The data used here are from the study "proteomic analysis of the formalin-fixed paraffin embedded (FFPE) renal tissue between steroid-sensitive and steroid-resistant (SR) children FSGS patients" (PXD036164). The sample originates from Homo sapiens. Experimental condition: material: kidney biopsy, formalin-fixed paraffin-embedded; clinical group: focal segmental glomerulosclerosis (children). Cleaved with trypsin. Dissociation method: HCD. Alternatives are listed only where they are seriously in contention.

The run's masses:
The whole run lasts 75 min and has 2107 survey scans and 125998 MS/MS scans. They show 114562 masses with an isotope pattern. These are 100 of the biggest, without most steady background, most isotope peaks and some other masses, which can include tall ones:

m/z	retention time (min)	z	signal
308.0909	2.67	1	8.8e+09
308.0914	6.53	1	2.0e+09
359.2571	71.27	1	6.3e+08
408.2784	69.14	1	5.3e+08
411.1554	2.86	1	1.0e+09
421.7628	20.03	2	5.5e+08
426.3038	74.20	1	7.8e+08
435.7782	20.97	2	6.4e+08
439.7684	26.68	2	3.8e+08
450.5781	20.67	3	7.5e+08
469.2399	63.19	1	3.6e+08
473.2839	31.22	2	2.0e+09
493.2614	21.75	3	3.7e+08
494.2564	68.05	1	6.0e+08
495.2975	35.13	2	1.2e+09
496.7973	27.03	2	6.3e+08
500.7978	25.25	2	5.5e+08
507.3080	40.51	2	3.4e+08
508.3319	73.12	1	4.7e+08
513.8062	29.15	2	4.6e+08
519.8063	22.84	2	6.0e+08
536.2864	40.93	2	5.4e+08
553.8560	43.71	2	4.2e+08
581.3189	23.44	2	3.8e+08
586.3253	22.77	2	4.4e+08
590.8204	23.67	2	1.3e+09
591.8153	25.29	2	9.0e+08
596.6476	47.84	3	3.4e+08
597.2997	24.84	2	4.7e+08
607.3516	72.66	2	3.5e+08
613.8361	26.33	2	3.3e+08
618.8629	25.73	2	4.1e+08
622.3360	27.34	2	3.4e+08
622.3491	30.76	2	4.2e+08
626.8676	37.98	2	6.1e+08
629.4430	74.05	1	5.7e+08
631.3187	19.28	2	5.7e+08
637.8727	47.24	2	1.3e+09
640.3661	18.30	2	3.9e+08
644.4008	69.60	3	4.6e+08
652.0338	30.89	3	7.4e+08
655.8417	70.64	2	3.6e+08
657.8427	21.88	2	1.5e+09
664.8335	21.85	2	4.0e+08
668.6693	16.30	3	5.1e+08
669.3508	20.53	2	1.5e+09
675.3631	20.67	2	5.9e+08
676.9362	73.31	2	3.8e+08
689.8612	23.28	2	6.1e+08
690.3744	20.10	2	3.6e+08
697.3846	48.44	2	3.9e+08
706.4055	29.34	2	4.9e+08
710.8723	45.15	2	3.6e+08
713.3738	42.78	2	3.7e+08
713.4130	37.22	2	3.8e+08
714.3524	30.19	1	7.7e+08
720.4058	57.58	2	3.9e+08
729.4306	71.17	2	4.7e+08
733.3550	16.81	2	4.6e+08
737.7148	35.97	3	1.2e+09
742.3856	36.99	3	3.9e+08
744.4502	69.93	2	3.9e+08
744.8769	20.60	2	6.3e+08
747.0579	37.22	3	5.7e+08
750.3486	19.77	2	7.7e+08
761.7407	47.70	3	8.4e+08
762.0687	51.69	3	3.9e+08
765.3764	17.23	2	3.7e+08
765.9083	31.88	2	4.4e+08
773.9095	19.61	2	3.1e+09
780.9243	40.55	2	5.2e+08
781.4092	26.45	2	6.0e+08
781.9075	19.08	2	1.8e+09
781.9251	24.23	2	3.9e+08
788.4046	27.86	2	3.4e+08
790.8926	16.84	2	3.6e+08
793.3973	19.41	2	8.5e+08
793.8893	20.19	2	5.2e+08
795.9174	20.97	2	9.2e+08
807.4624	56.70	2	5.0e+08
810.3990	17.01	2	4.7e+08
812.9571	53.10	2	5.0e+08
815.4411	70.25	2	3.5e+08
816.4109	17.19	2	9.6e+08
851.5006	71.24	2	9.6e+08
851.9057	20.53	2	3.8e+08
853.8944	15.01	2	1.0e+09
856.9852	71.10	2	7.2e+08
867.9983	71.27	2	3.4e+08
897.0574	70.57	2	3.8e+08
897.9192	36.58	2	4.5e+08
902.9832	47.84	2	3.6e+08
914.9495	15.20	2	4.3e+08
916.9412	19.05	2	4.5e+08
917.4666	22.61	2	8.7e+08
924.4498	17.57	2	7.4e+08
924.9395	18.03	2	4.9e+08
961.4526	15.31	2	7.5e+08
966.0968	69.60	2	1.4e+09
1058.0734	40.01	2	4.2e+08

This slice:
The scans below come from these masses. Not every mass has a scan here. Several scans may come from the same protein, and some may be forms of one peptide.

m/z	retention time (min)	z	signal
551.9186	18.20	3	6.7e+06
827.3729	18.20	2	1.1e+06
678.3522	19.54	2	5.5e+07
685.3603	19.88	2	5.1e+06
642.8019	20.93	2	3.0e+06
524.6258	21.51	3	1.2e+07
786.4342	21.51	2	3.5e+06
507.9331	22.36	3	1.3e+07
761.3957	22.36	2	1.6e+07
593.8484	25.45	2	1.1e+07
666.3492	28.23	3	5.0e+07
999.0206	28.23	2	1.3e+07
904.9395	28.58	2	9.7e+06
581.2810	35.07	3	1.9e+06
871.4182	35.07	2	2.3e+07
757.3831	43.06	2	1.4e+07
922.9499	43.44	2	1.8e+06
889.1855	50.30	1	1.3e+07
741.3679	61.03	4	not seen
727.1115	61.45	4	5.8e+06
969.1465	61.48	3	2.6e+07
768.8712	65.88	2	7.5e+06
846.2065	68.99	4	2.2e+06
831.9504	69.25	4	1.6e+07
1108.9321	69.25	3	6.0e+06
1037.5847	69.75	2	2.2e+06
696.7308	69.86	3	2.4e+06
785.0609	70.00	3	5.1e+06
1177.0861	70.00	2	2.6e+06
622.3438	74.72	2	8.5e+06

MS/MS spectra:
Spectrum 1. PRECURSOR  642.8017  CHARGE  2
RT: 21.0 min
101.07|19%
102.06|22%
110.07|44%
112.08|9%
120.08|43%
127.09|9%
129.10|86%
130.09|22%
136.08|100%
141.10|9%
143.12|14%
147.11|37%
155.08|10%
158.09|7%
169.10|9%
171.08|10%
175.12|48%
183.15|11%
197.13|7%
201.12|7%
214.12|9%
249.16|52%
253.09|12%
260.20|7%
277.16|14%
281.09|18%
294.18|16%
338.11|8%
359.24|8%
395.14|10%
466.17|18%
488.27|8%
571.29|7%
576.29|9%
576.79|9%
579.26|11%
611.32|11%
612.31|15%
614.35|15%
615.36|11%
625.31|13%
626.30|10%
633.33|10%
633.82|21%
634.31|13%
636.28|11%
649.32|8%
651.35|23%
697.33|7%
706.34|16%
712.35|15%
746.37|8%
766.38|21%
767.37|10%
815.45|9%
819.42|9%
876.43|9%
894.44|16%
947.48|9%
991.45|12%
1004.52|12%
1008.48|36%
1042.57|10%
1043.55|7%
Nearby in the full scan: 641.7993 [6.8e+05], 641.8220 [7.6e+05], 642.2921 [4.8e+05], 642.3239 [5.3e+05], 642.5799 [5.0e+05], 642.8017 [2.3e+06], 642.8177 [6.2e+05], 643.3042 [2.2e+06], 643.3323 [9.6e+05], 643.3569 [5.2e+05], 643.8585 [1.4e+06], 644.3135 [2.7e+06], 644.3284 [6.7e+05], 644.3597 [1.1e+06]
Ion assignments: 147.11 -> y1 +K, 294.18 -> y2 +F, 649.32 -> y5 +PEE, 706.34 -> y6 +G, 819.42 -> y7 +L, 947.48 -> y9 +GA, 1004.52 -> y10 +G, 571.29 -> y11++ +H, 281.09 -> b2 +[Formyl]-DH, 338.11 -> b3 +G, 395.14 -> b4 +G, 466.17 -> b5 +A, 579.26 -> b6 +L, 636.28 -> b7 +G, 129.10 -> y1-H2O, 130.09 -> y1-NH3, 277.16 -> y2-NH3, 253.09 -> a2, 102.06 -> E immonium, 110.07 -> H immonium, 120.08 -> F immonium
Candidate: [Formyl]-DHGGALGPEEFK
Confidence: high, 85%
Competing matches: none
Protein: Alpha-actinin-4 (ACTN4, O43707)

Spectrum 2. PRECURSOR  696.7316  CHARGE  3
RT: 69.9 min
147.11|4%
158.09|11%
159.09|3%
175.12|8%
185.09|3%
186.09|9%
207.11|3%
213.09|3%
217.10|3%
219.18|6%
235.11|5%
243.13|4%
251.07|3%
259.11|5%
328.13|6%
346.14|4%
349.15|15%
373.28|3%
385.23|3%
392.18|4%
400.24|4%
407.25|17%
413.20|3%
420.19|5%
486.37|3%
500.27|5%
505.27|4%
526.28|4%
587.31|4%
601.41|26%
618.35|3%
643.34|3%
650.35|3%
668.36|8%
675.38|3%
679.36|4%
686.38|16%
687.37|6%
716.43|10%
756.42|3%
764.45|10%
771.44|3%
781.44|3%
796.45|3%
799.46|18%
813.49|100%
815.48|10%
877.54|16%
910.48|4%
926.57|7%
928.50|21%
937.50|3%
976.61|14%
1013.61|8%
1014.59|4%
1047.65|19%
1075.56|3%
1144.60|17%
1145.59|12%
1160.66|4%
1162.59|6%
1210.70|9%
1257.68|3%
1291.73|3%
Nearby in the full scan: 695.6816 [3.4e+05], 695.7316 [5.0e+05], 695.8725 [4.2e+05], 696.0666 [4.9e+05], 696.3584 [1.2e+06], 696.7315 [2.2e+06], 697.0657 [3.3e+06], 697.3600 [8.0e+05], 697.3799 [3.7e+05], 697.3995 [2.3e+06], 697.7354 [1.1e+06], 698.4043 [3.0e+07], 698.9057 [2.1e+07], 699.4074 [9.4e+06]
Ion assignments: 175.12 -> y1 +R, 601.41 -> y5, 716.43 -> y6 +D, 813.49 -> y7 +P, 407.25 -> y7++, 926.57 -> y8 +I, 1013.61 -> y9 +S, 1160.66 -> y10 +F, 500.27 -> b4, 587.31 -> b5 +S, 686.38 -> b6 +V, 799.46 -> b7 +I, 928.50 -> b8 +E, 1075.56 -> b9 +F, 1162.59 -> b10 +S, 158.09 -> y1-NH3, 796.45 -> y7-NH3, 668.36 -> b6-H2O, 781.44 -> b7-H2O, 910.48 -> b8-H2O, 1144.60 -> b10-H2O, 1145.59 -> b10-NH3, 1257.68 -> b11-H2O, 185.09 -> int PD-CO, 207.11 -> int FS-CO, 213.09 -> int PD, 217.10 -> int FS-H2O, 235.11 -> int FS, 243.13 -> int IE
Candidate: EK[Methyl]LDSVIEFSIPDSLLIR
Confidence: low, 55%
Competing matches: E[Methyl]KLDSVIEFSIPDSLLIR [very low, 20%]; EKLD[Methyl]SVIEFSIPDSLLIR [very low, 15%]
The peaks do not settle the modification site.
Protein: Adenylate kinase 2, mitochondrial (AK2, P54819)

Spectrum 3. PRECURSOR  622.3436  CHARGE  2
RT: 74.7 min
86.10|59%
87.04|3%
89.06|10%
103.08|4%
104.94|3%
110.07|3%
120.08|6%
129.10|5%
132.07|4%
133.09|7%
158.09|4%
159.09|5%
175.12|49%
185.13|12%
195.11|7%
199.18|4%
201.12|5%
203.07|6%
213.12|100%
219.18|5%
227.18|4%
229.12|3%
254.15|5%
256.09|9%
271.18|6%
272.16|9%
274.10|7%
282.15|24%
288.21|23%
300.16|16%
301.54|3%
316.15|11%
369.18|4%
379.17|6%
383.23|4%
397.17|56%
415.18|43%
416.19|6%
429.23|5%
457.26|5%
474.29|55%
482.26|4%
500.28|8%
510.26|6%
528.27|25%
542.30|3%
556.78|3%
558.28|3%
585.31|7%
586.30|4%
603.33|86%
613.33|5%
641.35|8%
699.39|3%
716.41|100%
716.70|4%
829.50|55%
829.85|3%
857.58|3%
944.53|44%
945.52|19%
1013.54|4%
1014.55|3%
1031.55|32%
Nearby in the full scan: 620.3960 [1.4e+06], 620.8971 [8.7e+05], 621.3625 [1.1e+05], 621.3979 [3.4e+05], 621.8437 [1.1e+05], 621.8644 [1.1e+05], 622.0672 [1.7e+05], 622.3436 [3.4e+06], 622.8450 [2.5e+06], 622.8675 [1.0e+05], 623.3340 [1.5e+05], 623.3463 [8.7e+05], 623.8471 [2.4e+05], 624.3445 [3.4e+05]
Ion assignments: 175.12 -> y1 +R, 288.21 -> y2 +I, 474.29 -> y3 +W, 603.33 -> y4 +E, 716.41 -> y5 +L, 829.50 -> y6 +L, 944.53 -> y7 +D, 1031.55 -> y8 +S, 213.12 -> b2 +[Formyl]-LA, 300.16 -> b3 +S, 415.18 -> b4 +D, 528.27 -> b5 +L, 641.35 -> b6 +L, 158.09 -> y1-NH3, 271.18 -> y2-NH3, 457.26 -> y3-NH3, 585.31 -> y4-H2O, 586.30 -> y4-NH3, 699.39 -> y5-NH3, 195.11 -> b2-H2O, 282.15 -> b3-H2O, 397.17 -> b4-H2O, 510.26 -> b5-H2O, 185.13 -> a2, 272.16 -> a3, 500.28 -> a5, 613.33 -> p-H2O++, 199.18 -> int LL-CO, 201.12 -> int DL-CO, 203.07 -> int SD, 227.18 -> int LL, 229.12 -> int DL, 256.09 -> int ASD-H2O, 274.10 -> int ASD, 316.15 -> int SDL, 86.10 -> L/I immonium, 159.09 -> W immonium
Candidate: [Formyl]-LASDLLEWIR
Confidence: high, 90%
Competing matches: none
Protein: Alpha-actinin-4 (ACTN4, O43707) (or a close relative)

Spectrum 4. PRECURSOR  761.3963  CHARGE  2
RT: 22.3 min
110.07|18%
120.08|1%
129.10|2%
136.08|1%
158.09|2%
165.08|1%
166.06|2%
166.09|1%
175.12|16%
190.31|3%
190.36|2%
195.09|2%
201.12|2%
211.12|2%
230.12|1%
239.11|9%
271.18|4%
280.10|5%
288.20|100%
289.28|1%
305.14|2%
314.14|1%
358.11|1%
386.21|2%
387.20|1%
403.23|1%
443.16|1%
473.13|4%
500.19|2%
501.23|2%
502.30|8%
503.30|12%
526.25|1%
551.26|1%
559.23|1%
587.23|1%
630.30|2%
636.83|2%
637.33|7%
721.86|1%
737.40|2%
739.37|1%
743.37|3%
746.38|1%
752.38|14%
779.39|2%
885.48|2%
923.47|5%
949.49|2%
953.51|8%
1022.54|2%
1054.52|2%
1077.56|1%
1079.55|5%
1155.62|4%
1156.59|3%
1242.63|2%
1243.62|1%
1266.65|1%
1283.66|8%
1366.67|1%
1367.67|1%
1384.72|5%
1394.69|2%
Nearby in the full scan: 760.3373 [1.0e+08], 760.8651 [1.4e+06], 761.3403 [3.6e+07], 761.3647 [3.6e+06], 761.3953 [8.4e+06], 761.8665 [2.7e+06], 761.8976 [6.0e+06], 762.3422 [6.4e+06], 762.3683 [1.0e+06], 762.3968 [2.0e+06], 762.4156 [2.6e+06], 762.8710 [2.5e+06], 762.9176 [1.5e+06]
Ion assignments: 175.12 -> y1 +R, 630.30 -> y4 +EYY, 743.37 -> y5 +I, 953.51 -> y7 +PL, 1155.62 -> y9 +TT, 1283.66 -> y10 +Q, 1384.72 -> y11 +T, 239.11 -> b2 +HT, 779.39 -> b7, 158.09 -> y1-NH3, 1266.65 -> y10-NH3, 1367.67 -> y11-NH3, 551.26 -> b5-H2O, 211.12 -> a2, 752.38 -> p-H2O++, 110.07 -> H immonium, 136.08 -> Y immonium
Candidate: HTQTTPLIEYYR
Confidence: very high, 99%
Competing matches: none
Protein: Adenylate kinase 2, mitochondrial (AK2, P54819)

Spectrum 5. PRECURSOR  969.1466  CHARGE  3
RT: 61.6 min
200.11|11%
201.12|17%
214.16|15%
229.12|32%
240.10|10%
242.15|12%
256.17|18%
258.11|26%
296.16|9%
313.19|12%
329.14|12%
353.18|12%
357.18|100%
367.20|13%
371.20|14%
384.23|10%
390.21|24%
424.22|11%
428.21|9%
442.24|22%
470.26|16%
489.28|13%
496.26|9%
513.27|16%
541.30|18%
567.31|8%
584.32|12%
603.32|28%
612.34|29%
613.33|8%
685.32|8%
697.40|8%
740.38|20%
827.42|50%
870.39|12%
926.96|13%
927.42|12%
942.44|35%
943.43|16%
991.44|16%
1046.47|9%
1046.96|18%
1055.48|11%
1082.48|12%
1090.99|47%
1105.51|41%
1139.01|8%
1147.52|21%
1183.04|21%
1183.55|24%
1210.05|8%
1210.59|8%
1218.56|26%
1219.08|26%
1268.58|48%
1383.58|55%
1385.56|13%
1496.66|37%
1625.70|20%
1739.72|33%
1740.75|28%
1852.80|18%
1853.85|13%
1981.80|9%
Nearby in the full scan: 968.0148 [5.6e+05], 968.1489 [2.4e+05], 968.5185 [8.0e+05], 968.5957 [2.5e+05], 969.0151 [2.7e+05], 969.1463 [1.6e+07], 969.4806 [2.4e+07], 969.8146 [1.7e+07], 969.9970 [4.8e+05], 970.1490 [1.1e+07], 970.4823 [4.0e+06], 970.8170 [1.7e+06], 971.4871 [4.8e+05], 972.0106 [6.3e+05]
Ion assignments: 390.21 -> y3 +NTR, 489.28 -> y4 +V, 603.32 -> y5 +N, 740.38 -> y6 +H, 827.42 -> y7 +S, 942.44 -> y8 +D, 1105.51 -> y9 +Y, 1268.58 -> y10 +Y, 1383.58 -> y11 +D, 1496.66 -> y12 +L, 1625.70 -> y13 +E, 870.39 -> y14++ +N, 991.44 -> y16++ +EL, 1055.48 -> y17++ +Q, 1090.99 -> y18++ +A, 1147.52 -> y19++ +I, 1183.04 -> y20++ +A, 1218.56 -> y21++ +A, 229.12 -> b2 +VE, 357.18 -> b3 +Q, 470.26 -> b4 +I, 541.30 -> b5 +A, 612.34 -> b6 +A, 1046.47 -> y17-H2O++, 1046.96 -> y17-NH3++, 1082.48 -> y18-NH3++, 1139.01 -> y19-NH3++, 1210.05 -> y21-NH3++, 201.12 -> a2, 200.11 -> int AQ, 214.16 -> int QI-CO, 240.10 -> int EQ-H2O, 242.15 -> int QI, 256.17 -> int IAA, 258.11 -> int EQ, 313.19 -> int QIA, 329.14 -> int AQE, 353.18 -> int EQI-H2O, 371.20 -> int EQI, 384.23 -> int QIAA
Candidate: VEQIAAIAQELNELDYYDSHNVNTR
Confidence: very high, 99%
Competing matches: none
Protein: Alpha-actinin-4 (ACTN4, O43707)

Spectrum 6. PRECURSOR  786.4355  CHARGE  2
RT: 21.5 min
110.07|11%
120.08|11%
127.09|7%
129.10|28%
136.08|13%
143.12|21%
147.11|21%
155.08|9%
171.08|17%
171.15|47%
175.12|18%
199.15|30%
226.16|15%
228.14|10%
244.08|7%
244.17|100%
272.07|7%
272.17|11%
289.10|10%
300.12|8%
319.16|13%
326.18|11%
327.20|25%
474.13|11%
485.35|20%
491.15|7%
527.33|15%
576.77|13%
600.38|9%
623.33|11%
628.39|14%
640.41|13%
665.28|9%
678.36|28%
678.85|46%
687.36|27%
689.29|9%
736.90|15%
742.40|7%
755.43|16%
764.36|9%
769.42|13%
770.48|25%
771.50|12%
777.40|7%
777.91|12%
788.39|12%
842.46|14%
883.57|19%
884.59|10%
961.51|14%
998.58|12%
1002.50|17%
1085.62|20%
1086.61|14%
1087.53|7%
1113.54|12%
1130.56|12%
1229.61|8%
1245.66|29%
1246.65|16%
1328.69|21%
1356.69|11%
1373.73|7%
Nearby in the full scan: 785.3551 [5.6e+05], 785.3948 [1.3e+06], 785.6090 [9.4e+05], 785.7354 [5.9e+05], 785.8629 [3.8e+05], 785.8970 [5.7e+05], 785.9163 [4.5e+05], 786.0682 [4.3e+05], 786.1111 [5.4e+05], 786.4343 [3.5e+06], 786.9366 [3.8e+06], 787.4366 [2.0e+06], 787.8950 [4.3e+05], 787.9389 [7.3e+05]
Ion assignments: 147.11 -> y1 +K, 244.17 -> y2 +P, 485.35 -> y4 +K[Methyl]V, 600.38 -> y5 +D, 770.48 -> y7 +GL, 883.57 -> y8 +L, 998.58 -> y9 +D, 1085.62 -> y10 +S, 1245.66 -> y11 +C[Carbamidomethyl], 623.33 -> y11++, 1373.73 -> y12 +Q, 687.36 -> y12++, 736.90 -> y13++ +V, 199.15 -> b2 +VV, 327.20 -> b3 +Q, 689.29 -> b6 +C[Carbamidomethyl]SD, 1087.53 -> b10, 1229.61 -> b11 +K[Methyl], 1328.69 -> b12 +V, 129.10 -> y1-H2O, 1356.69 -> y12-NH3, 678.36 -> y12-H2O++, 678.85 -> y12-NH3++, 171.15 -> a2, 777.91 -> p-NH3++, 228.14 -> int VQ, 289.10 -> int QC[Carbamidomethyl]
Candidate: VVQC[Carbamidomethyl]SDLGLDK[Methyl]VPK
Confidence: high, 85%
Competing matches: none
Protein: Decorin (DCN, P07585)

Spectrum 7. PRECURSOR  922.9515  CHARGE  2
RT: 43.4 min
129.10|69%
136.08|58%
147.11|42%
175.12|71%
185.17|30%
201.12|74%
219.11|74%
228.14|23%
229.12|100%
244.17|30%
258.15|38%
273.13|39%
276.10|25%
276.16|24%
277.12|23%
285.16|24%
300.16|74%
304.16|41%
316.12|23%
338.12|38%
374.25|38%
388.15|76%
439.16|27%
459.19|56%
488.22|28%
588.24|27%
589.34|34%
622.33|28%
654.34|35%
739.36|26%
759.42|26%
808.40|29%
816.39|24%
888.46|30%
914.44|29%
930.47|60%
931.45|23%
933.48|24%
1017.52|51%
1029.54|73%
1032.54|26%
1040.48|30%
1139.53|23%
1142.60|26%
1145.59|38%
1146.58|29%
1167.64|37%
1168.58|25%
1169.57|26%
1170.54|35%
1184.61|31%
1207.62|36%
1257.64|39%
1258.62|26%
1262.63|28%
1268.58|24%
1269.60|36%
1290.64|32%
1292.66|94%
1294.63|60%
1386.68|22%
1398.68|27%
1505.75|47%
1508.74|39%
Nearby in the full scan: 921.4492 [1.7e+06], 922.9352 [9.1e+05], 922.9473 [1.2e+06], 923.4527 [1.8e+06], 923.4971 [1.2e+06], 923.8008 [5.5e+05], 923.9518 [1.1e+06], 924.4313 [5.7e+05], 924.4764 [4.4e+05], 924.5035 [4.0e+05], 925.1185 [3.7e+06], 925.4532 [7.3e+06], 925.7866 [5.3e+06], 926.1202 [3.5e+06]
Ion assignments: 147.11 -> y1 +K, 276.16 -> y2 +E, 930.47 -> y8, 1029.54 -> y9 +V, 1257.64 -> y11 +DI, 1386.68 -> y12 +E, 273.13 -> b2 +[Formyl]-ML, 388.15 -> b3 +D, 459.19 -> b4 +A, 588.24 -> b5 +E, 129.10 -> y1-H2O, 258.15 -> y2-H2O, 300.16 -> int LDA, 316.12 -> int DAE
Candidate: [Formyl]-MLDAEDIVNTARPDEK
Confidence: high, 85%
Competing matches: none
Protein: Alpha-actinin-4 (ACTN4, O43707)

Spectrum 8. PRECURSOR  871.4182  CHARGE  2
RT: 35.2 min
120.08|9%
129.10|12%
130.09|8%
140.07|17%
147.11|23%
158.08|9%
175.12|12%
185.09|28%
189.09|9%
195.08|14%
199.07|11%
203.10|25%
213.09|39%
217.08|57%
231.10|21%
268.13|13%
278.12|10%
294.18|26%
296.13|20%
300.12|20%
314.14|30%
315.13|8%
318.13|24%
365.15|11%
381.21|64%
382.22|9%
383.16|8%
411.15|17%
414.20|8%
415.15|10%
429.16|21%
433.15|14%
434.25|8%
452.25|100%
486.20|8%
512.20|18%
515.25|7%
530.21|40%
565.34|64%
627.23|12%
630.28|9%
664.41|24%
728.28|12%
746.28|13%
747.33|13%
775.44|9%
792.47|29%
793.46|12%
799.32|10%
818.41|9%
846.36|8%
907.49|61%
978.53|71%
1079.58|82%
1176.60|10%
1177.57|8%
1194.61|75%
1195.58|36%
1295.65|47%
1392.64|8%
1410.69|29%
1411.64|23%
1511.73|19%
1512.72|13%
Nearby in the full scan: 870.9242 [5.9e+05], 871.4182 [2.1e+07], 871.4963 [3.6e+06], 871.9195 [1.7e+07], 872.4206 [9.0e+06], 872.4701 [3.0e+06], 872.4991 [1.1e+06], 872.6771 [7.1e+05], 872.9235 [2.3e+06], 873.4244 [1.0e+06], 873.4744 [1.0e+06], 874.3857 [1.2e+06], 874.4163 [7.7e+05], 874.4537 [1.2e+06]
Ion assignments: 147.11 -> y1 +K, 294.18 -> y2 +F, 381.21 -> y3 +S, 452.25 -> y4 +A, 565.34 -> y5 +I, 664.41 -> y6 +V, 792.47 -> y7 +Q, 907.49 -> y8 +D, 978.53 -> y9 +A, 1079.58 -> y10 +T, 1194.61 -> y11 +D, 1295.65 -> y12 +T, 1410.69 -> y13 +D, 1511.73 -> y14 +T, 231.10 -> b2 +ET, 129.10 -> y1-H2O, 130.09 -> y1-NH3, 434.25 -> y4-H2O, 775.44 -> y7-NH3, 1176.60 -> y11-H2O, 1177.57 -> y11-NH3, 213.09 -> b2-H2O, 314.14 -> b3-H2O, 429.16 -> b4-H2O, 530.21 -> b5-H2O, 746.28 -> b7-H2O, 203.10 -> a2, 189.09 -> int TD-CO, 199.07 -> int TD-H2O, 217.08 -> int TD, 300.12 -> int TTD-H2O, 315.13 -> int ADQ, 318.13 -> int TTD, 120.08 -> F immonium
Candidate: ETTDTDTADQVIASFK
Confidence: very high, 99%
Competing matches: none
Protein: Alpha-actinin-4 (ACTN4, O43707)

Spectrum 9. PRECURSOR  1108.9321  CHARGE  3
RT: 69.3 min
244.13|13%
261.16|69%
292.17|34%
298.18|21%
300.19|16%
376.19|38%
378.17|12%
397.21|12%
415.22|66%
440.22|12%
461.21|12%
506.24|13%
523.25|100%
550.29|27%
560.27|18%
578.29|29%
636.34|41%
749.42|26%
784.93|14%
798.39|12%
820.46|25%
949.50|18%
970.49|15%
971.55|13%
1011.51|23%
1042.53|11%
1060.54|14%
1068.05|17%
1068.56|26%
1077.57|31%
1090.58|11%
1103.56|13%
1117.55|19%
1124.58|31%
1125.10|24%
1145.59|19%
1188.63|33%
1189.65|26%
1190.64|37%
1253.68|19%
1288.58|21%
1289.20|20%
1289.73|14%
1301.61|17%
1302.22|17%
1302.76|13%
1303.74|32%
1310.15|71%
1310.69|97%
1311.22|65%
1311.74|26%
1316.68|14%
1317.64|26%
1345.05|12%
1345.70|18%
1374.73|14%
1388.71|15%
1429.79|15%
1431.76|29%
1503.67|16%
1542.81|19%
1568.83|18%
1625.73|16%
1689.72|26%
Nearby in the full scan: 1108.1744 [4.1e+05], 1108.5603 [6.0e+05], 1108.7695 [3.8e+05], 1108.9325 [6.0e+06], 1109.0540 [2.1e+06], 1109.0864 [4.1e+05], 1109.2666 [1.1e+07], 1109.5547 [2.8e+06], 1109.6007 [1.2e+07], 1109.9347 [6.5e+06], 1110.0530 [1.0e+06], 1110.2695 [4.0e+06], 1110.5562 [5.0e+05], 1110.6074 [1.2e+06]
Ion assignments: 261.16 -> y2 +NK, 376.19 -> y3 +D, 523.25 -> y4 +F, 636.34 -> y5 +I, 749.42 -> y6 +L, 820.46 -> y7 +A, 949.50 -> y8 +E, 1077.57 -> y9 +Q, 1190.64 -> y10 +I, 1303.74 -> y11 +L, 1431.76 -> y12 +Q, 1568.83 -> y13 +H, 784.93 -> y13++, 1090.58 -> y18++, 300.19 -> b3 +SIV, 415.22 -> b4 +D, 578.29 -> b5 +Y, 1145.59 -> b10, 1011.51 -> b17++, 1068.05 -> b18++ +L, 1124.58 -> b19++ +I, 1188.63 -> b20++ +Q, 244.13 -> y2-NH3, 1060.54 -> y9-NH3, 397.21 -> b4-H2O, 560.27 -> b5-H2O, 550.29 -> a5, 292.17 -> int YK, 378.17 -> int VDY, 440.22 -> int PNLD, 1068.56 -> b18++ iso1
Candidate: SIVDYKPNLDLLEQQHQLIQEALIFDNK
Confidence: very high, 99%
Competing matches: none
Protein: Alpha-actinin-4 (ACTN4, O43707)

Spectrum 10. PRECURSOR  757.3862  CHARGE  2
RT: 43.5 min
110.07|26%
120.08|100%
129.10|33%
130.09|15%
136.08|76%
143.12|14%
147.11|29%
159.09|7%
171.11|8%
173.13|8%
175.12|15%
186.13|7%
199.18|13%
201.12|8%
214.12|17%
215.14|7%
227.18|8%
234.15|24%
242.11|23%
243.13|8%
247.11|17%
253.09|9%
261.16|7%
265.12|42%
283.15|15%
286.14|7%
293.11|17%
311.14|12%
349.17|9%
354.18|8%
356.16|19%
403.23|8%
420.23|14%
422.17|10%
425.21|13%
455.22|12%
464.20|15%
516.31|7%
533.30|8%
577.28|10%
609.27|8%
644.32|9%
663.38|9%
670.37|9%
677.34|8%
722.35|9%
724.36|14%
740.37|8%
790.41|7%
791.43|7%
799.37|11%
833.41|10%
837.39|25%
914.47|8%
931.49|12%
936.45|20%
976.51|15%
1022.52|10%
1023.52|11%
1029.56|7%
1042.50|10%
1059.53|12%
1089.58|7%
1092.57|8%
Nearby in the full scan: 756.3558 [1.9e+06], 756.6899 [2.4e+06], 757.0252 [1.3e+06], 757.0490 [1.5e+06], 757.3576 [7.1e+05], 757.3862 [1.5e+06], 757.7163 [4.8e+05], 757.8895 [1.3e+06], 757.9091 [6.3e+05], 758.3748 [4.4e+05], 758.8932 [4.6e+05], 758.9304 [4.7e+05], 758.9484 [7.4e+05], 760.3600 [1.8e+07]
Ion assignments: 147.11 -> y1 +K, 420.23 -> y3 +SW, 533.30 -> y4 +I, 670.37 -> y5 +H, 931.49 -> y7 +NF, 1059.53 -> y8 +Q, 242.11 -> b2 +[Formyl]-NV, 356.16 -> b3 +N, 455.22 -> b4 +V, 129.10 -> y1-H2O, 130.09 -> y1-NH3, 1042.50 -> y8-NH3, 677.34 -> y11-H2O++, 214.12 -> a2, 110.07 -> H immonium, 120.08 -> F immonium, 159.09 -> W immonium
Candidate: [Formyl]-NVNVQNFHISWK
Confidence: high, 85%
Competing matches: none
Protein: Alpha-actinin-4 (ACTN4, O43707)

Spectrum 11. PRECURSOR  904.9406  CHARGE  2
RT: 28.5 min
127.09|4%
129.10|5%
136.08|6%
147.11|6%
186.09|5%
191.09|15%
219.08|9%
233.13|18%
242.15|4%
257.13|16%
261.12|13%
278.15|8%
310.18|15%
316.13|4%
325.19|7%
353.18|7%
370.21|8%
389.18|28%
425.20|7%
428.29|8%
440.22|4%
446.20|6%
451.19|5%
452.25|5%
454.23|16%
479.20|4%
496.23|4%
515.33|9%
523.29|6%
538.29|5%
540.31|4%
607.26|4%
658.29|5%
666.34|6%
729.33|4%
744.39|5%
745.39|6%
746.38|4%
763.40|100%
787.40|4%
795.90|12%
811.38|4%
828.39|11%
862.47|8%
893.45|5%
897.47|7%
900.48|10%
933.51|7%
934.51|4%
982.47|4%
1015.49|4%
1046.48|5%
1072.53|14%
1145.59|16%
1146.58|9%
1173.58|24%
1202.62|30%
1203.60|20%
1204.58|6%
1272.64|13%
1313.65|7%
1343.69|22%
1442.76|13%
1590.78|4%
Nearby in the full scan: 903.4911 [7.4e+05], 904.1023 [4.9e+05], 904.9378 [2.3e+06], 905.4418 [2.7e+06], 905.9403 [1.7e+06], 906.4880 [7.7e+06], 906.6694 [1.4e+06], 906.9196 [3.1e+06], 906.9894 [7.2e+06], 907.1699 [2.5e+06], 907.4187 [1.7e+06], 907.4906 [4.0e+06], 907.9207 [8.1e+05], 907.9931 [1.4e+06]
Ion assignments: 147.11 -> y1 +K, 310.18 -> y2 +Y, 425.20 -> y3 +D, 538.29 -> y4 +L, 666.34 -> y6 +GA, 763.40 -> y7 +P, 862.47 -> y8 +V, 933.51 -> y9 +A, 1145.59 -> y11 +PD, 1202.62 -> y12 +G, 1590.78 -> y15 +PYQ, 795.90 -> y15++, 219.08 -> b2 +M[Oxidation]A, 316.13 -> b3 +P, 479.20 -> b4 +Y, 607.26 -> b5 +Q, 1046.48 -> b10, 129.10 -> y1-H2O, 745.39 -> y7-H2O, 746.38 -> y7-NH3, 1313.65 -> y13-NH3, 787.40 -> y15-NH3++, 982.47 -> b10-CH4SO, 191.09 -> a2, 186.09 -> int QG, 233.13 -> int PY-CO, 242.15 -> int GAL, 261.12 -> int PY, 325.19 -> int AVPG, 389.18 -> int PYQ, 446.20 -> int PYQG, 454.23 -> int PGALD, 658.29 -> int PYQGPD, 136.08 -> Y immonium
Candidate: M[Oxidation]APYQGPDAVPGALDYK
Confidence: very high, 99%
Competing matches: none
Protein: Alpha-actinin-4 (ACTN4, O43707)

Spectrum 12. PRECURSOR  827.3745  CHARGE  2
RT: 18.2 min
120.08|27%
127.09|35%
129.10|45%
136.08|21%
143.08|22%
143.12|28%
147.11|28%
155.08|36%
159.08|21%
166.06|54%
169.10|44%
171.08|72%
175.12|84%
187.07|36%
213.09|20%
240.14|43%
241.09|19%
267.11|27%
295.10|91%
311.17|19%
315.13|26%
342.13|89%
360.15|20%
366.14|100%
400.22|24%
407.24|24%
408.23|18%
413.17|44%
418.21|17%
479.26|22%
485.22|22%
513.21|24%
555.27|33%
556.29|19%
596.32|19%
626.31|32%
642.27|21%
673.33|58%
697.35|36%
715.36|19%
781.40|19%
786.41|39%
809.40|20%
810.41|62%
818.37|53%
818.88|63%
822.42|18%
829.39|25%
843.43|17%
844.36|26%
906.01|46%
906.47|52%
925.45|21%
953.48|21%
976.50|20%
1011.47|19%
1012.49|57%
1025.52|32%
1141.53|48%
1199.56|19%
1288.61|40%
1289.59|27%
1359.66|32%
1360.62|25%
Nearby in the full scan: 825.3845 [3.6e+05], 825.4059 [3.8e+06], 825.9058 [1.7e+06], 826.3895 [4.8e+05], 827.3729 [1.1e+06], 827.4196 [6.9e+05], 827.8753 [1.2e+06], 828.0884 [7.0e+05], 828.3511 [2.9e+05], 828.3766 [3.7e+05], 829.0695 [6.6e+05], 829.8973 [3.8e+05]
Ion assignments: 175.12 -> y1 +R, 418.21 -> y3 +QD, 555.27 -> y4 +H, 626.31 -> y5 +A, 697.35 -> y6 +A, 810.41 -> y7 +L, 925.45 -> y8 +D, 1012.49 -> y9 +S, 1141.53 -> y10 +E, 1288.61 -> y11 +F, 1359.66 -> y12 +A, 166.06 -> b1 +[Formyl]-H, 295.10 -> b2 +E, 366.14 -> b3 +A, 513.21 -> b4 +F, 267.11 -> a2, 818.37 -> p-H2O++, 120.08 -> F immonium
Candidate: [Formyl]-HEAFESDLAAHQDR
Confidence: high, 90%
Competing matches: none
Protein: Alpha-actinin-4 (ACTN4, O43707) (or a close relative)

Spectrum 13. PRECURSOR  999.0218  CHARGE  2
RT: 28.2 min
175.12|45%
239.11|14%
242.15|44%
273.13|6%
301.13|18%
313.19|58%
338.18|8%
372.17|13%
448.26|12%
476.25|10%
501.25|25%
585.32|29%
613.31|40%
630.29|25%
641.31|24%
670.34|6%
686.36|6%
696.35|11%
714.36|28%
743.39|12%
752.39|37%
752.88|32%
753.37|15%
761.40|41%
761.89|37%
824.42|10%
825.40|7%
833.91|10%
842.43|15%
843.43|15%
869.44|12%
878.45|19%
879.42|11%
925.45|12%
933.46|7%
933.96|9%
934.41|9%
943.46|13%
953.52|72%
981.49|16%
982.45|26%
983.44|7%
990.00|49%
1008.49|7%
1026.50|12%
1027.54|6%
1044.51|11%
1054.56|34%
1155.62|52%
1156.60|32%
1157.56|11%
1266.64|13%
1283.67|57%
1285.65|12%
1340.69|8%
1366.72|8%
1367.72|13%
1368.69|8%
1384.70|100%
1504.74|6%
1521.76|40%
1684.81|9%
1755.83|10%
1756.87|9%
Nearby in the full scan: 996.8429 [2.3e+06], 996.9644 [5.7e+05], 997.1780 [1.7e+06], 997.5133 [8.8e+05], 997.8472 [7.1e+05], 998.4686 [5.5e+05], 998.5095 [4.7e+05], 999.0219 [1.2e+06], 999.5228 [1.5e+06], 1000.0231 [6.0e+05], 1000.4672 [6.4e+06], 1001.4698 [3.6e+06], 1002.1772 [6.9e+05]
Against scan 4, this peptide measures about 475.25 Da heavier. The peaks in common include scan 4's y1, y4, y7, y9, y10 and y11. Shifted by that mass: that scan's b2 to 714.36 (b6 here).
Ion assignments: 175.12 -> y1 +R, 338.18 -> y2 +Y, 501.25 -> y3 +Y, 630.29 -> y4 +E, 743.39 -> y5 +I, 953.52 -> y7 +PL, 1054.56 -> y8 +T, 1155.62 -> y9 +T, 1283.67 -> y10 +Q, 1384.70 -> y11 +T, 1521.76 -> y12 +H, 761.40 -> y12++, 1684.81 -> y13 +Y, 878.45 -> y14++ +A, 242.15 -> b2 +LQ, 313.19 -> b3 +A, 476.25 -> b4 +Y, 613.31 -> b5 +H, 714.36 -> b6 +T, 842.43 -> b7 +Q, 943.46 -> b8 +T, 1044.51 -> b9 +T, 1367.72 -> b12 +PLI, 1266.64 -> y10-NH3, 1366.72 -> y11-H2O, 1504.74 -> y12-NH3, 752.39 -> y12-H2O++, 752.88 -> y12-NH3++, 833.91 -> y13-H2O++, 869.44 -> y14-H2O++, 933.46 -> y15-H2O++, 933.96 -> y15-NH3++, 696.35 -> b6-H2O, 824.42 -> b7-H2O, 825.40 -> b7-NH3, 925.45 -> b8-H2O, 1026.50 -> b9-H2O, 448.26 -> a4, 585.32 -> a5, 686.36 -> a6, 990.00 -> p-H2O++, 239.11 -> int HT, 301.13 -> int YH, 372.17 -> int AYH, 843.43 -> b7 iso1
Candidate: LQAYHTQTTPLIEYYR
Confidence: very high, 99%
Competing matches: none
Protein: Adenylate kinase 2, mitochondrial (AK2, P54819)

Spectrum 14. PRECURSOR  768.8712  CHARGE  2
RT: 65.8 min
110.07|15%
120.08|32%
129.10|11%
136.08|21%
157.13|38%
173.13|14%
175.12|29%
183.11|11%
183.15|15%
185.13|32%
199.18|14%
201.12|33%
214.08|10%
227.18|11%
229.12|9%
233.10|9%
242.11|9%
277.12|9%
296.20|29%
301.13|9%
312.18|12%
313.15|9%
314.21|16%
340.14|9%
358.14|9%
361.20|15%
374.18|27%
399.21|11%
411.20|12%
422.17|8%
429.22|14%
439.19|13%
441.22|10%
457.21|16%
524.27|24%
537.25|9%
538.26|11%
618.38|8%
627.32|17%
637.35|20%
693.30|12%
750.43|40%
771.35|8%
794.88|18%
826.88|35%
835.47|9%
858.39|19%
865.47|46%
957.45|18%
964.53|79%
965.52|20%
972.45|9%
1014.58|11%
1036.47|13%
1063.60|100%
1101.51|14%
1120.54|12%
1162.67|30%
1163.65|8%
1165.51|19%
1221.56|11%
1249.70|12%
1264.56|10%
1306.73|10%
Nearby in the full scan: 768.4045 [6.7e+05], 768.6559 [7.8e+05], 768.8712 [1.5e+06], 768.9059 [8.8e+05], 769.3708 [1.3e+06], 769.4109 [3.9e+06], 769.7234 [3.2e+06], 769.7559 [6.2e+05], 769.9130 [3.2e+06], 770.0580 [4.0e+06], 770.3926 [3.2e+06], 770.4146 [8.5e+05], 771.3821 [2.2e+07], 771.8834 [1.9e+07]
Ion assignments: 374.18 -> y3 +HAF, 537.25 -> y4 +Y, 771.35 -> y6 +SF, 858.39 -> y7 +S, 957.45 -> y8 +V, 1221.56 -> y10 +TY, 185.13 -> b2 +AI, 399.21 -> b4-H2O, 157.13 -> a2, 110.07 -> H immonium, 120.08 -> F immonium, 136.08 -> Y immonium
Candidate: AIMTYVSSFYHAF
Confidence: high, 95%
Competing matches: none
Protein: Alpha-actinin-4 (ACTN4, O43707) (or a close relative)

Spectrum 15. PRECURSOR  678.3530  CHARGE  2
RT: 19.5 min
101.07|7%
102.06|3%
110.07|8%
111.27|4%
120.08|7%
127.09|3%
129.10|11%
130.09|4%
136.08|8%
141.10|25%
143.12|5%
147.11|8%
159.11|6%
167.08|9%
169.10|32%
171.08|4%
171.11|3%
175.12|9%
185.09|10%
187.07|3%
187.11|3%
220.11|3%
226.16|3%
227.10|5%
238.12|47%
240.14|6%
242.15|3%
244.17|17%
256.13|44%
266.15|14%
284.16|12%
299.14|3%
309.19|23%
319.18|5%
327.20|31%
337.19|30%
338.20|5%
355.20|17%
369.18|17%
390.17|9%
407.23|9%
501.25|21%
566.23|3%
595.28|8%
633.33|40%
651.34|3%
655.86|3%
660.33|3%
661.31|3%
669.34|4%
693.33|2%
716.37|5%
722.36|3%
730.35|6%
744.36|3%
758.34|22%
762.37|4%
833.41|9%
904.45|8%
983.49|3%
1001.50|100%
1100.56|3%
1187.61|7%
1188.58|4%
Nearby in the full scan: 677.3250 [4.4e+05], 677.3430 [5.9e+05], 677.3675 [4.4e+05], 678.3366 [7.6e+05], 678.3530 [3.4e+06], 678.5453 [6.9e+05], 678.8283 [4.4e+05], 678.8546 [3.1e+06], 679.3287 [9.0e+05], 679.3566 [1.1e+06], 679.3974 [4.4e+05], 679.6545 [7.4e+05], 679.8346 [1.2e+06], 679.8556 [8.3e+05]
Ion assignments: 147.11 -> y1 +K, 244.17 -> y2 +P, 407.23 -> y3 +Y, 633.33 -> y5 +PE, 762.37 -> y6 +E, 833.41 -> y7 +A, 904.45 -> y8 +A, 1001.50 -> y9 +P, 501.25 -> y9++, 1100.56 -> y10 +V, 1187.61 -> y11 +S, 169.10 -> b2 +AP, 256.13 -> b3 +S, 355.20 -> b4 +V, 129.10 -> y1-H2O, 130.09 -> y1-NH3, 744.36 -> y6-H2O, 983.49 -> y9-H2O, 238.12 -> b3-H2O, 337.19 -> b4-H2O, 141.10 -> a2, 327.20 -> a4, 669.34 -> p-H2O++, 159.11 -> int SV-CO, 167.08 -> int PS-H2O, 185.09 -> int PS, 187.11 -> int SV, 227.10 -> int EP, 240.14 -> int PAA, 266.15 -> int PSV-H2O, 284.16 -> int PSV, 369.18 -> int PAAE, 390.17 -> int PEY, 595.28 -> int PAAEPE, 102.06 -> E immonium, 136.08 -> Y immonium
Candidate: APSVPAAEPEYPK
Confidence: very high, 99%
Competing matches: none
Protein: Adenylate kinase 2, mitochondrial (AK2, P54819)

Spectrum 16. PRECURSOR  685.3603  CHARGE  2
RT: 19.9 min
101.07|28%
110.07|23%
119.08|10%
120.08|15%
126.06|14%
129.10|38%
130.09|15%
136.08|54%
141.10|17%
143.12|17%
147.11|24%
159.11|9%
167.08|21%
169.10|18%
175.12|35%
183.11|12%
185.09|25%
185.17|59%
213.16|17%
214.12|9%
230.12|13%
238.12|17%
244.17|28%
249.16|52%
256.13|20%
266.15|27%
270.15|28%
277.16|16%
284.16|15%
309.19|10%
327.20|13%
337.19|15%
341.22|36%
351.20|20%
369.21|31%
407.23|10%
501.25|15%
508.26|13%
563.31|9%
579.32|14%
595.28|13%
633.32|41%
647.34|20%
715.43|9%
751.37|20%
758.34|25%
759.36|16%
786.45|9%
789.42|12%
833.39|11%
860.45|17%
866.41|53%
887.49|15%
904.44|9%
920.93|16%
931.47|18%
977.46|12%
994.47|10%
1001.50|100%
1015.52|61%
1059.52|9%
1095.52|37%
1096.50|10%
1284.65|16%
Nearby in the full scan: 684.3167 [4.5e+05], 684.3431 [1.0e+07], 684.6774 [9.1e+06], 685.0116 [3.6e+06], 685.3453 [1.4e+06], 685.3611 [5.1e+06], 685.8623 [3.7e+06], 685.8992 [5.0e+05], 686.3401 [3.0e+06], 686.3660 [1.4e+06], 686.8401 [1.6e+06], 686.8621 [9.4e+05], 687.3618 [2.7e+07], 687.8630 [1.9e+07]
Ion assignments: no ion series assigned
Candidate: not identified

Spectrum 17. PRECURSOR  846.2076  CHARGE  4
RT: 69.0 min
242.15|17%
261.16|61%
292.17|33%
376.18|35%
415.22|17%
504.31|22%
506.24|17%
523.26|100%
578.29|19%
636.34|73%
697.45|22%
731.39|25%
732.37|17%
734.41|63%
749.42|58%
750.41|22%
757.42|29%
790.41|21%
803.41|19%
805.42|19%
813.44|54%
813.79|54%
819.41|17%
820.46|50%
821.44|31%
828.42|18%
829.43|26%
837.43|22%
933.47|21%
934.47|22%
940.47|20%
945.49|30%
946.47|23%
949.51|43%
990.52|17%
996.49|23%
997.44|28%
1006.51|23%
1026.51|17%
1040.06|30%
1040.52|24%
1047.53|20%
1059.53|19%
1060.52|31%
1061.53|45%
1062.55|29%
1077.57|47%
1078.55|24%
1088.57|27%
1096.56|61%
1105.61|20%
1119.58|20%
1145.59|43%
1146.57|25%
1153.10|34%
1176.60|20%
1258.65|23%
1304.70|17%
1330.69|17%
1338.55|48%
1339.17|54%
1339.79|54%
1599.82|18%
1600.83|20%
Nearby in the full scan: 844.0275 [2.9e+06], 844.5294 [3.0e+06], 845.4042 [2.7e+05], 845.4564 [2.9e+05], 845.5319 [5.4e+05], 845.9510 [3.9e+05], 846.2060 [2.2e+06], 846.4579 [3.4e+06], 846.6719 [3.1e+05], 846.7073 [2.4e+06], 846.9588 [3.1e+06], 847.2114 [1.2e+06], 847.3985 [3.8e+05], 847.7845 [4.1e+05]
Compared with scan 9, the neutral mass is about 57.03 Da heavier. The peaks in common include that scan's y2, y3, y4, y5, y6, y7, y8 and y9. Moved by the same mass, divided by the ion's charge: that scan's b18++ to 1096.56, b19++ to 1153.10, y13++ to 813.44.
Ion assignments: 261.16 -> y2 +NK, 376.18 -> y3 +D, 523.26 -> y4 +F, 636.34 -> y5 +I, 749.42 -> y6 +L, 820.46 -> y7 +A, 949.51 -> y8 +E, 1077.57 -> y9 +Q, 813.44 -> y13++, 1062.55 -> y17++, 1176.60 -> y19++ +DL, 415.22 -> b4, 578.29 -> b5 +Y, 1145.59 -> b10, 1258.65 -> b11 +L, 1096.56 -> b18++, 731.39 -> b18+++, 1153.10 -> b19++ +I, 1059.53 -> y9-H2O, 1060.52 -> y9-NH3, 242.15 -> int QL, 292.17 -> int YK
Candidate: SIVDYKPNLDLLEQQH[Carbamidomethyl]QLIQEALIFDNK
Confidence: moderate, 70%
Competing matches: none
Protein: Alpha-actinin-4 (ACTN4, O43707), if the peptide is right

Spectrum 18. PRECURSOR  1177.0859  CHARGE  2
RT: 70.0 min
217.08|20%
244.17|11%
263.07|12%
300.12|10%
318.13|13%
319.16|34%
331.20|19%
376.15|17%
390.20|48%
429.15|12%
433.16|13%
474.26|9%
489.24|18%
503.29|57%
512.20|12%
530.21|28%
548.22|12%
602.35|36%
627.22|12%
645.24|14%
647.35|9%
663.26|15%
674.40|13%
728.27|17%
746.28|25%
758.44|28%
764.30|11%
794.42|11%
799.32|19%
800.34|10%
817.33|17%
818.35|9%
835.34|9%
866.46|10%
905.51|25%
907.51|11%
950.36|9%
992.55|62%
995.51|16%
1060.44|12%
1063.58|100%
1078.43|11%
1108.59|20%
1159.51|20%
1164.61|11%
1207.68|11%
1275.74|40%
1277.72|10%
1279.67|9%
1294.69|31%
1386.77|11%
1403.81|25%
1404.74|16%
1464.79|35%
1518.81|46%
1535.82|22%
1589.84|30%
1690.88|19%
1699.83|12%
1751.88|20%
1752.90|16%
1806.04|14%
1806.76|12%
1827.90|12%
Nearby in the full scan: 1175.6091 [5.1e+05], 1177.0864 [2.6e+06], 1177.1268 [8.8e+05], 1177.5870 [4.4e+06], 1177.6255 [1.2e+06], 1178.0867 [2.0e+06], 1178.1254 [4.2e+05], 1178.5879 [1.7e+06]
Relative to scan 8, the neutral mass is about 611.34 Da heavier. Shifted by that mass: scan 8's y1 to 758.44 (y7 here), y2 to 905.51 (y8 here), y3 to 992.55 (y9 here), y4 to 1063.58 (y10 here), y6 to 1275.74 (y12 here).
Ion assignments: 319.16 -> y3 +GDK, 390.20 -> y4 +A, 503.29 -> y5 +L, 602.35 -> y6 +V, 758.44 -> y7 +K[Formyl], 905.51 -> y8 +F, 992.55 -> y9 +S, 1063.58 -> y10 +A, 1275.74 -> y12 +VI, 1403.81 -> y13 +Q, 1518.81 -> y14 +D, 1589.84 -> y15 +A, 548.22 -> b5, 663.26 -> b6 +D, 764.30 -> b7 +T, 835.34 -> b8 +A, 950.36 -> b9 +D, 1078.43 -> b10 +Q, 1386.77 -> y13-NH3, 530.21 -> b5-H2O, 645.24 -> b6-H2O, 746.28 -> b7-H2O, 817.33 -> b8-H2O, 217.08 -> int TD, 300.12 -> int TTD-H2O, 318.13 -> int TTD, 433.16 -> int TDTD
Candidate: ETTDTDTADQVIASFK[Formyl]VLAGDK
Confidence: high, 90%
Competing matches: none
Protein: Alpha-actinin-4 (ACTN4, O43707)

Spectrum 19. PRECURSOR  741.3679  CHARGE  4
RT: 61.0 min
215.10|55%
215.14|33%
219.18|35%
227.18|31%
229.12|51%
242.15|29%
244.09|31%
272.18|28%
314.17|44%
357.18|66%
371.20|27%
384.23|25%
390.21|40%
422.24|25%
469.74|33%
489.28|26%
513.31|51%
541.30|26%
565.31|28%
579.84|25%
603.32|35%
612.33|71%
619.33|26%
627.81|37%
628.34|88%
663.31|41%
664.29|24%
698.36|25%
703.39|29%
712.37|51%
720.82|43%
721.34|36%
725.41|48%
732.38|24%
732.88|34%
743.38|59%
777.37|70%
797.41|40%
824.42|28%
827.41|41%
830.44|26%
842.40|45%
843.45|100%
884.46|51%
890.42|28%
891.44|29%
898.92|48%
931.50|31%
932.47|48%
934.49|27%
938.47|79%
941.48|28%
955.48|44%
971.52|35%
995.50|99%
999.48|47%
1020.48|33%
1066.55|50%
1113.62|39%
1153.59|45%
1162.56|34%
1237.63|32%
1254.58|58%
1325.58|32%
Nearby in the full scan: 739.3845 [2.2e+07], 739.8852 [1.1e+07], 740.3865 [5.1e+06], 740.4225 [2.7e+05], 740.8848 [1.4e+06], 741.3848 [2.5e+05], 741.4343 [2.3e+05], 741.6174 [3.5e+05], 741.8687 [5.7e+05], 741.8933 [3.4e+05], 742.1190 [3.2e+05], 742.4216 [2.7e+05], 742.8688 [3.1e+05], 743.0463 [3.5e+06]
Relative to scan 5, this peptide measures about 57.02 Da heavier. Recurring here: scan 5's b2, b3, b5, b6, y3, y4 and y5. Moved by the same mass: that scan's y6 to 797.41, y8 to 999.48, y10 to 1325.58.
Ion assignments: 390.21 -> y3 +NTR, 489.28 -> y4 +V, 603.32 -> y5 +N, 797.41 -> y6 +H[Carbamidomethyl], 999.48 -> y8 +DS, 1325.58 -> y10 +YY, 663.31 -> y10++, 720.82 -> y11++ +D, 229.12 -> b2 +VE, 357.18 -> b3 +Q, 541.30 -> b5 +IA, 612.33 -> b6 +A, 725.41 -> b7 +I, 513.31 -> a5
Candidate: VEQIAAIAQELNELDYYDSH[Carbamidomethyl]NVNTR
Confidence: low, 50%
Competing matches: VEQIAAIAQELNELDYYD[Carbamidomethyl]SHNVNTR [very low, 25%]
The peaks do not settle the modification site.
Protein: Alpha-actinin-4 (ACTN4, O43707), if the peptide is right

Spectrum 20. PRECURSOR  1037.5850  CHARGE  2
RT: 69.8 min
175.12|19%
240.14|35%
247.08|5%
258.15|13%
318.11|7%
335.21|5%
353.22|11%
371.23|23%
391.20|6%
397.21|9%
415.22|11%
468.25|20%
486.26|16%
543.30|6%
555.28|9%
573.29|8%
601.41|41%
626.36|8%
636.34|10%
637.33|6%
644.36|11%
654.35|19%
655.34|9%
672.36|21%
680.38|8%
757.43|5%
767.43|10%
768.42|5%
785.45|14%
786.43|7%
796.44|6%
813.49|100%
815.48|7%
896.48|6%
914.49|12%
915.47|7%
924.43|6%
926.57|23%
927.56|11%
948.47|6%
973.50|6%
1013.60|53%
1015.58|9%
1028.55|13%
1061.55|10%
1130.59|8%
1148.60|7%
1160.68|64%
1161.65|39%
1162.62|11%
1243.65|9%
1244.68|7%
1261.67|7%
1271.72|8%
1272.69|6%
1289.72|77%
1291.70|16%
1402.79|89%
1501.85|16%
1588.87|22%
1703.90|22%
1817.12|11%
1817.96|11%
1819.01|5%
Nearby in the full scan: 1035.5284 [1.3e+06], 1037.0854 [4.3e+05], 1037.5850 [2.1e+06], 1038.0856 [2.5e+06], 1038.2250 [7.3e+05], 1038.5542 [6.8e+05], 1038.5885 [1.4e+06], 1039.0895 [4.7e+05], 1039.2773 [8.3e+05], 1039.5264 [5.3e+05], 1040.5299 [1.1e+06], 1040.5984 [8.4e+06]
Ion assignments: 175.12 -> y1 +R, 601.41 -> y5, 813.49 -> y7 +PD, 926.57 -> y8 +I, 1013.60 -> y9 +S, 1160.68 -> y10 +F, 1289.72 -> y11 +E, 1402.79 -> y12 +I, 1501.85 -> y13 +V, 1588.87 -> y14 +S, 1703.90 -> y15 +D, 258.15 -> b2 +EK, 371.23 -> b3 +L, 486.26 -> b4 +D, 573.29 -> b5 +S, 672.36 -> b6 +V, 785.45 -> b7 +I, 914.49 -> b8 +E, 1061.55 -> b9 +F, 1148.60 -> b10 +S, 1261.67 -> b11 +I, 796.44 -> y7-NH3, 1271.72 -> y11-H2O, 1272.69 -> y11-NH3, 786.43 -> y14-NH3++, 240.14 -> b2-H2O, 353.22 -> b3-H2O, 468.25 -> b4-H2O, 555.28 -> b5-H2O, 654.35 -> b6-H2O, 655.34 -> b6-NH3, 767.43 -> b7-H2O, 768.42 -> b7-NH3, 896.48 -> b8-H2O, 1130.59 -> b10-H2O, 1243.65 -> b11-H2O, 415.22 -> int LDSV
Candidate: EKLDSVIEFSIPDSLLIR
Confidence: very high, 99%
Competing matches: none
Protein: Adenylate kinase 2, mitochondrial (AK2, P54819)

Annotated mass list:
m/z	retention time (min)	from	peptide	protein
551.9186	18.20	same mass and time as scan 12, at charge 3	[Formyl]-HEAFESDLAAHQDR	ACTN4 (or a close relative)
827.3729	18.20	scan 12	[Formyl]-HEAFESDLAAHQDR	ACTN4 (or a close relative)
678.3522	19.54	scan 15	APSVPAAEPEYPK	AK2
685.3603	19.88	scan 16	unlabelled	-
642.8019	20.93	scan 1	[Formyl]-DHGGALGPEEFK	ACTN4
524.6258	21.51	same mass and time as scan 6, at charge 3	VVQC[Carbamidomethyl]SDLGLDK[Methyl]VPK	DCN
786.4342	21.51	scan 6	VVQC[Carbamidomethyl]SDLGLDK[Methyl]VPK	DCN
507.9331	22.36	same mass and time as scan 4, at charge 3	HTQTTPLIEYYR	AK2
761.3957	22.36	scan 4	HTQTTPLIEYYR	AK2
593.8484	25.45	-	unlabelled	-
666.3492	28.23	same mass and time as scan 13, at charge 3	LQAYHTQTTPLIEYYR	AK2
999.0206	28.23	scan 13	LQAYHTQTTPLIEYYR	AK2
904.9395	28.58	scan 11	M[Oxidation]APYQGPDAVPGALDYK	ACTN4
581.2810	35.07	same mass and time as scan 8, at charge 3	ETTDTDTADQVIASFK	ACTN4
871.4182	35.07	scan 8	ETTDTDTADQVIASFK	ACTN4
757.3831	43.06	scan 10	[Formyl]-NVNVQNFHISWK	ACTN4
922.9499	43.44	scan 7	[Formyl]-MLDAEDIVNTARPDEK	ACTN4
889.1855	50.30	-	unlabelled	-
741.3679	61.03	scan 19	VEQIAAIAQELNELDYYDSH[Carbamidomethyl]NVNTR (uncertain)	ACTN4, if the peptide is right
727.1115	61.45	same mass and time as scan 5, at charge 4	VEQIAAIAQELNELDYYDSHNVNTR	ACTN4
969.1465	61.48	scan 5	VEQIAAIAQELNELDYYDSHNVNTR	ACTN4
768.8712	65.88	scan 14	AIMTYVSSFYHAF	ACTN4 (or a close relative)
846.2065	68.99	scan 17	SIVDYKPNLDLLEQQH[Carbamidomethyl]QLIQEALIFDNK (uncertain)	ACTN4, if the peptide is right
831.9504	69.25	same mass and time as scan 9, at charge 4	SIVDYKPNLDLLEQQHQLIQEALIFDNK	ACTN4
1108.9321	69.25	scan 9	SIVDYKPNLDLLEQQHQLIQEALIFDNK	ACTN4
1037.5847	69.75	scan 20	EKLDSVIEFSIPDSLLIR	AK2
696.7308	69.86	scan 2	EK[Methyl]LDSVIEFSIPDSLLIR (site uncertain)	AK2
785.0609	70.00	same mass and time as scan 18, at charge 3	ETTDTDTADQVIASFK[Formyl]VLAGDK	ACTN4
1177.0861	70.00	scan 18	ETTDTDTADQVIASFK[Formyl]VLAGDK	ACTN4
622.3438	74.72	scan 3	[Formyl]-LASDLLEWIR	ACTN4 (or a close relative)

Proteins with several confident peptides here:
- Scans 1, 3, 5, 7, 8, 9, 10, 11, 12, 14 and 18: 11 peptides of Alpha-actinin-4 (ACTN4, O43707). These scans cover residues 182-193, 240-268, 301-310, 456-494, 696-723, 780-791, 838-859 and 883-899 of its 911 residues. 3 of the peptides could also come from a close relative. Scans 17 and 19 may belong here too.
- Scans 2, 4, 13, 15 and 20: 4 peptides of Adenylate kinase 2, mitochondrial (AK2, P54819). These scans cover residues 2-14, 120-137 and 187-202 of its 239 residues.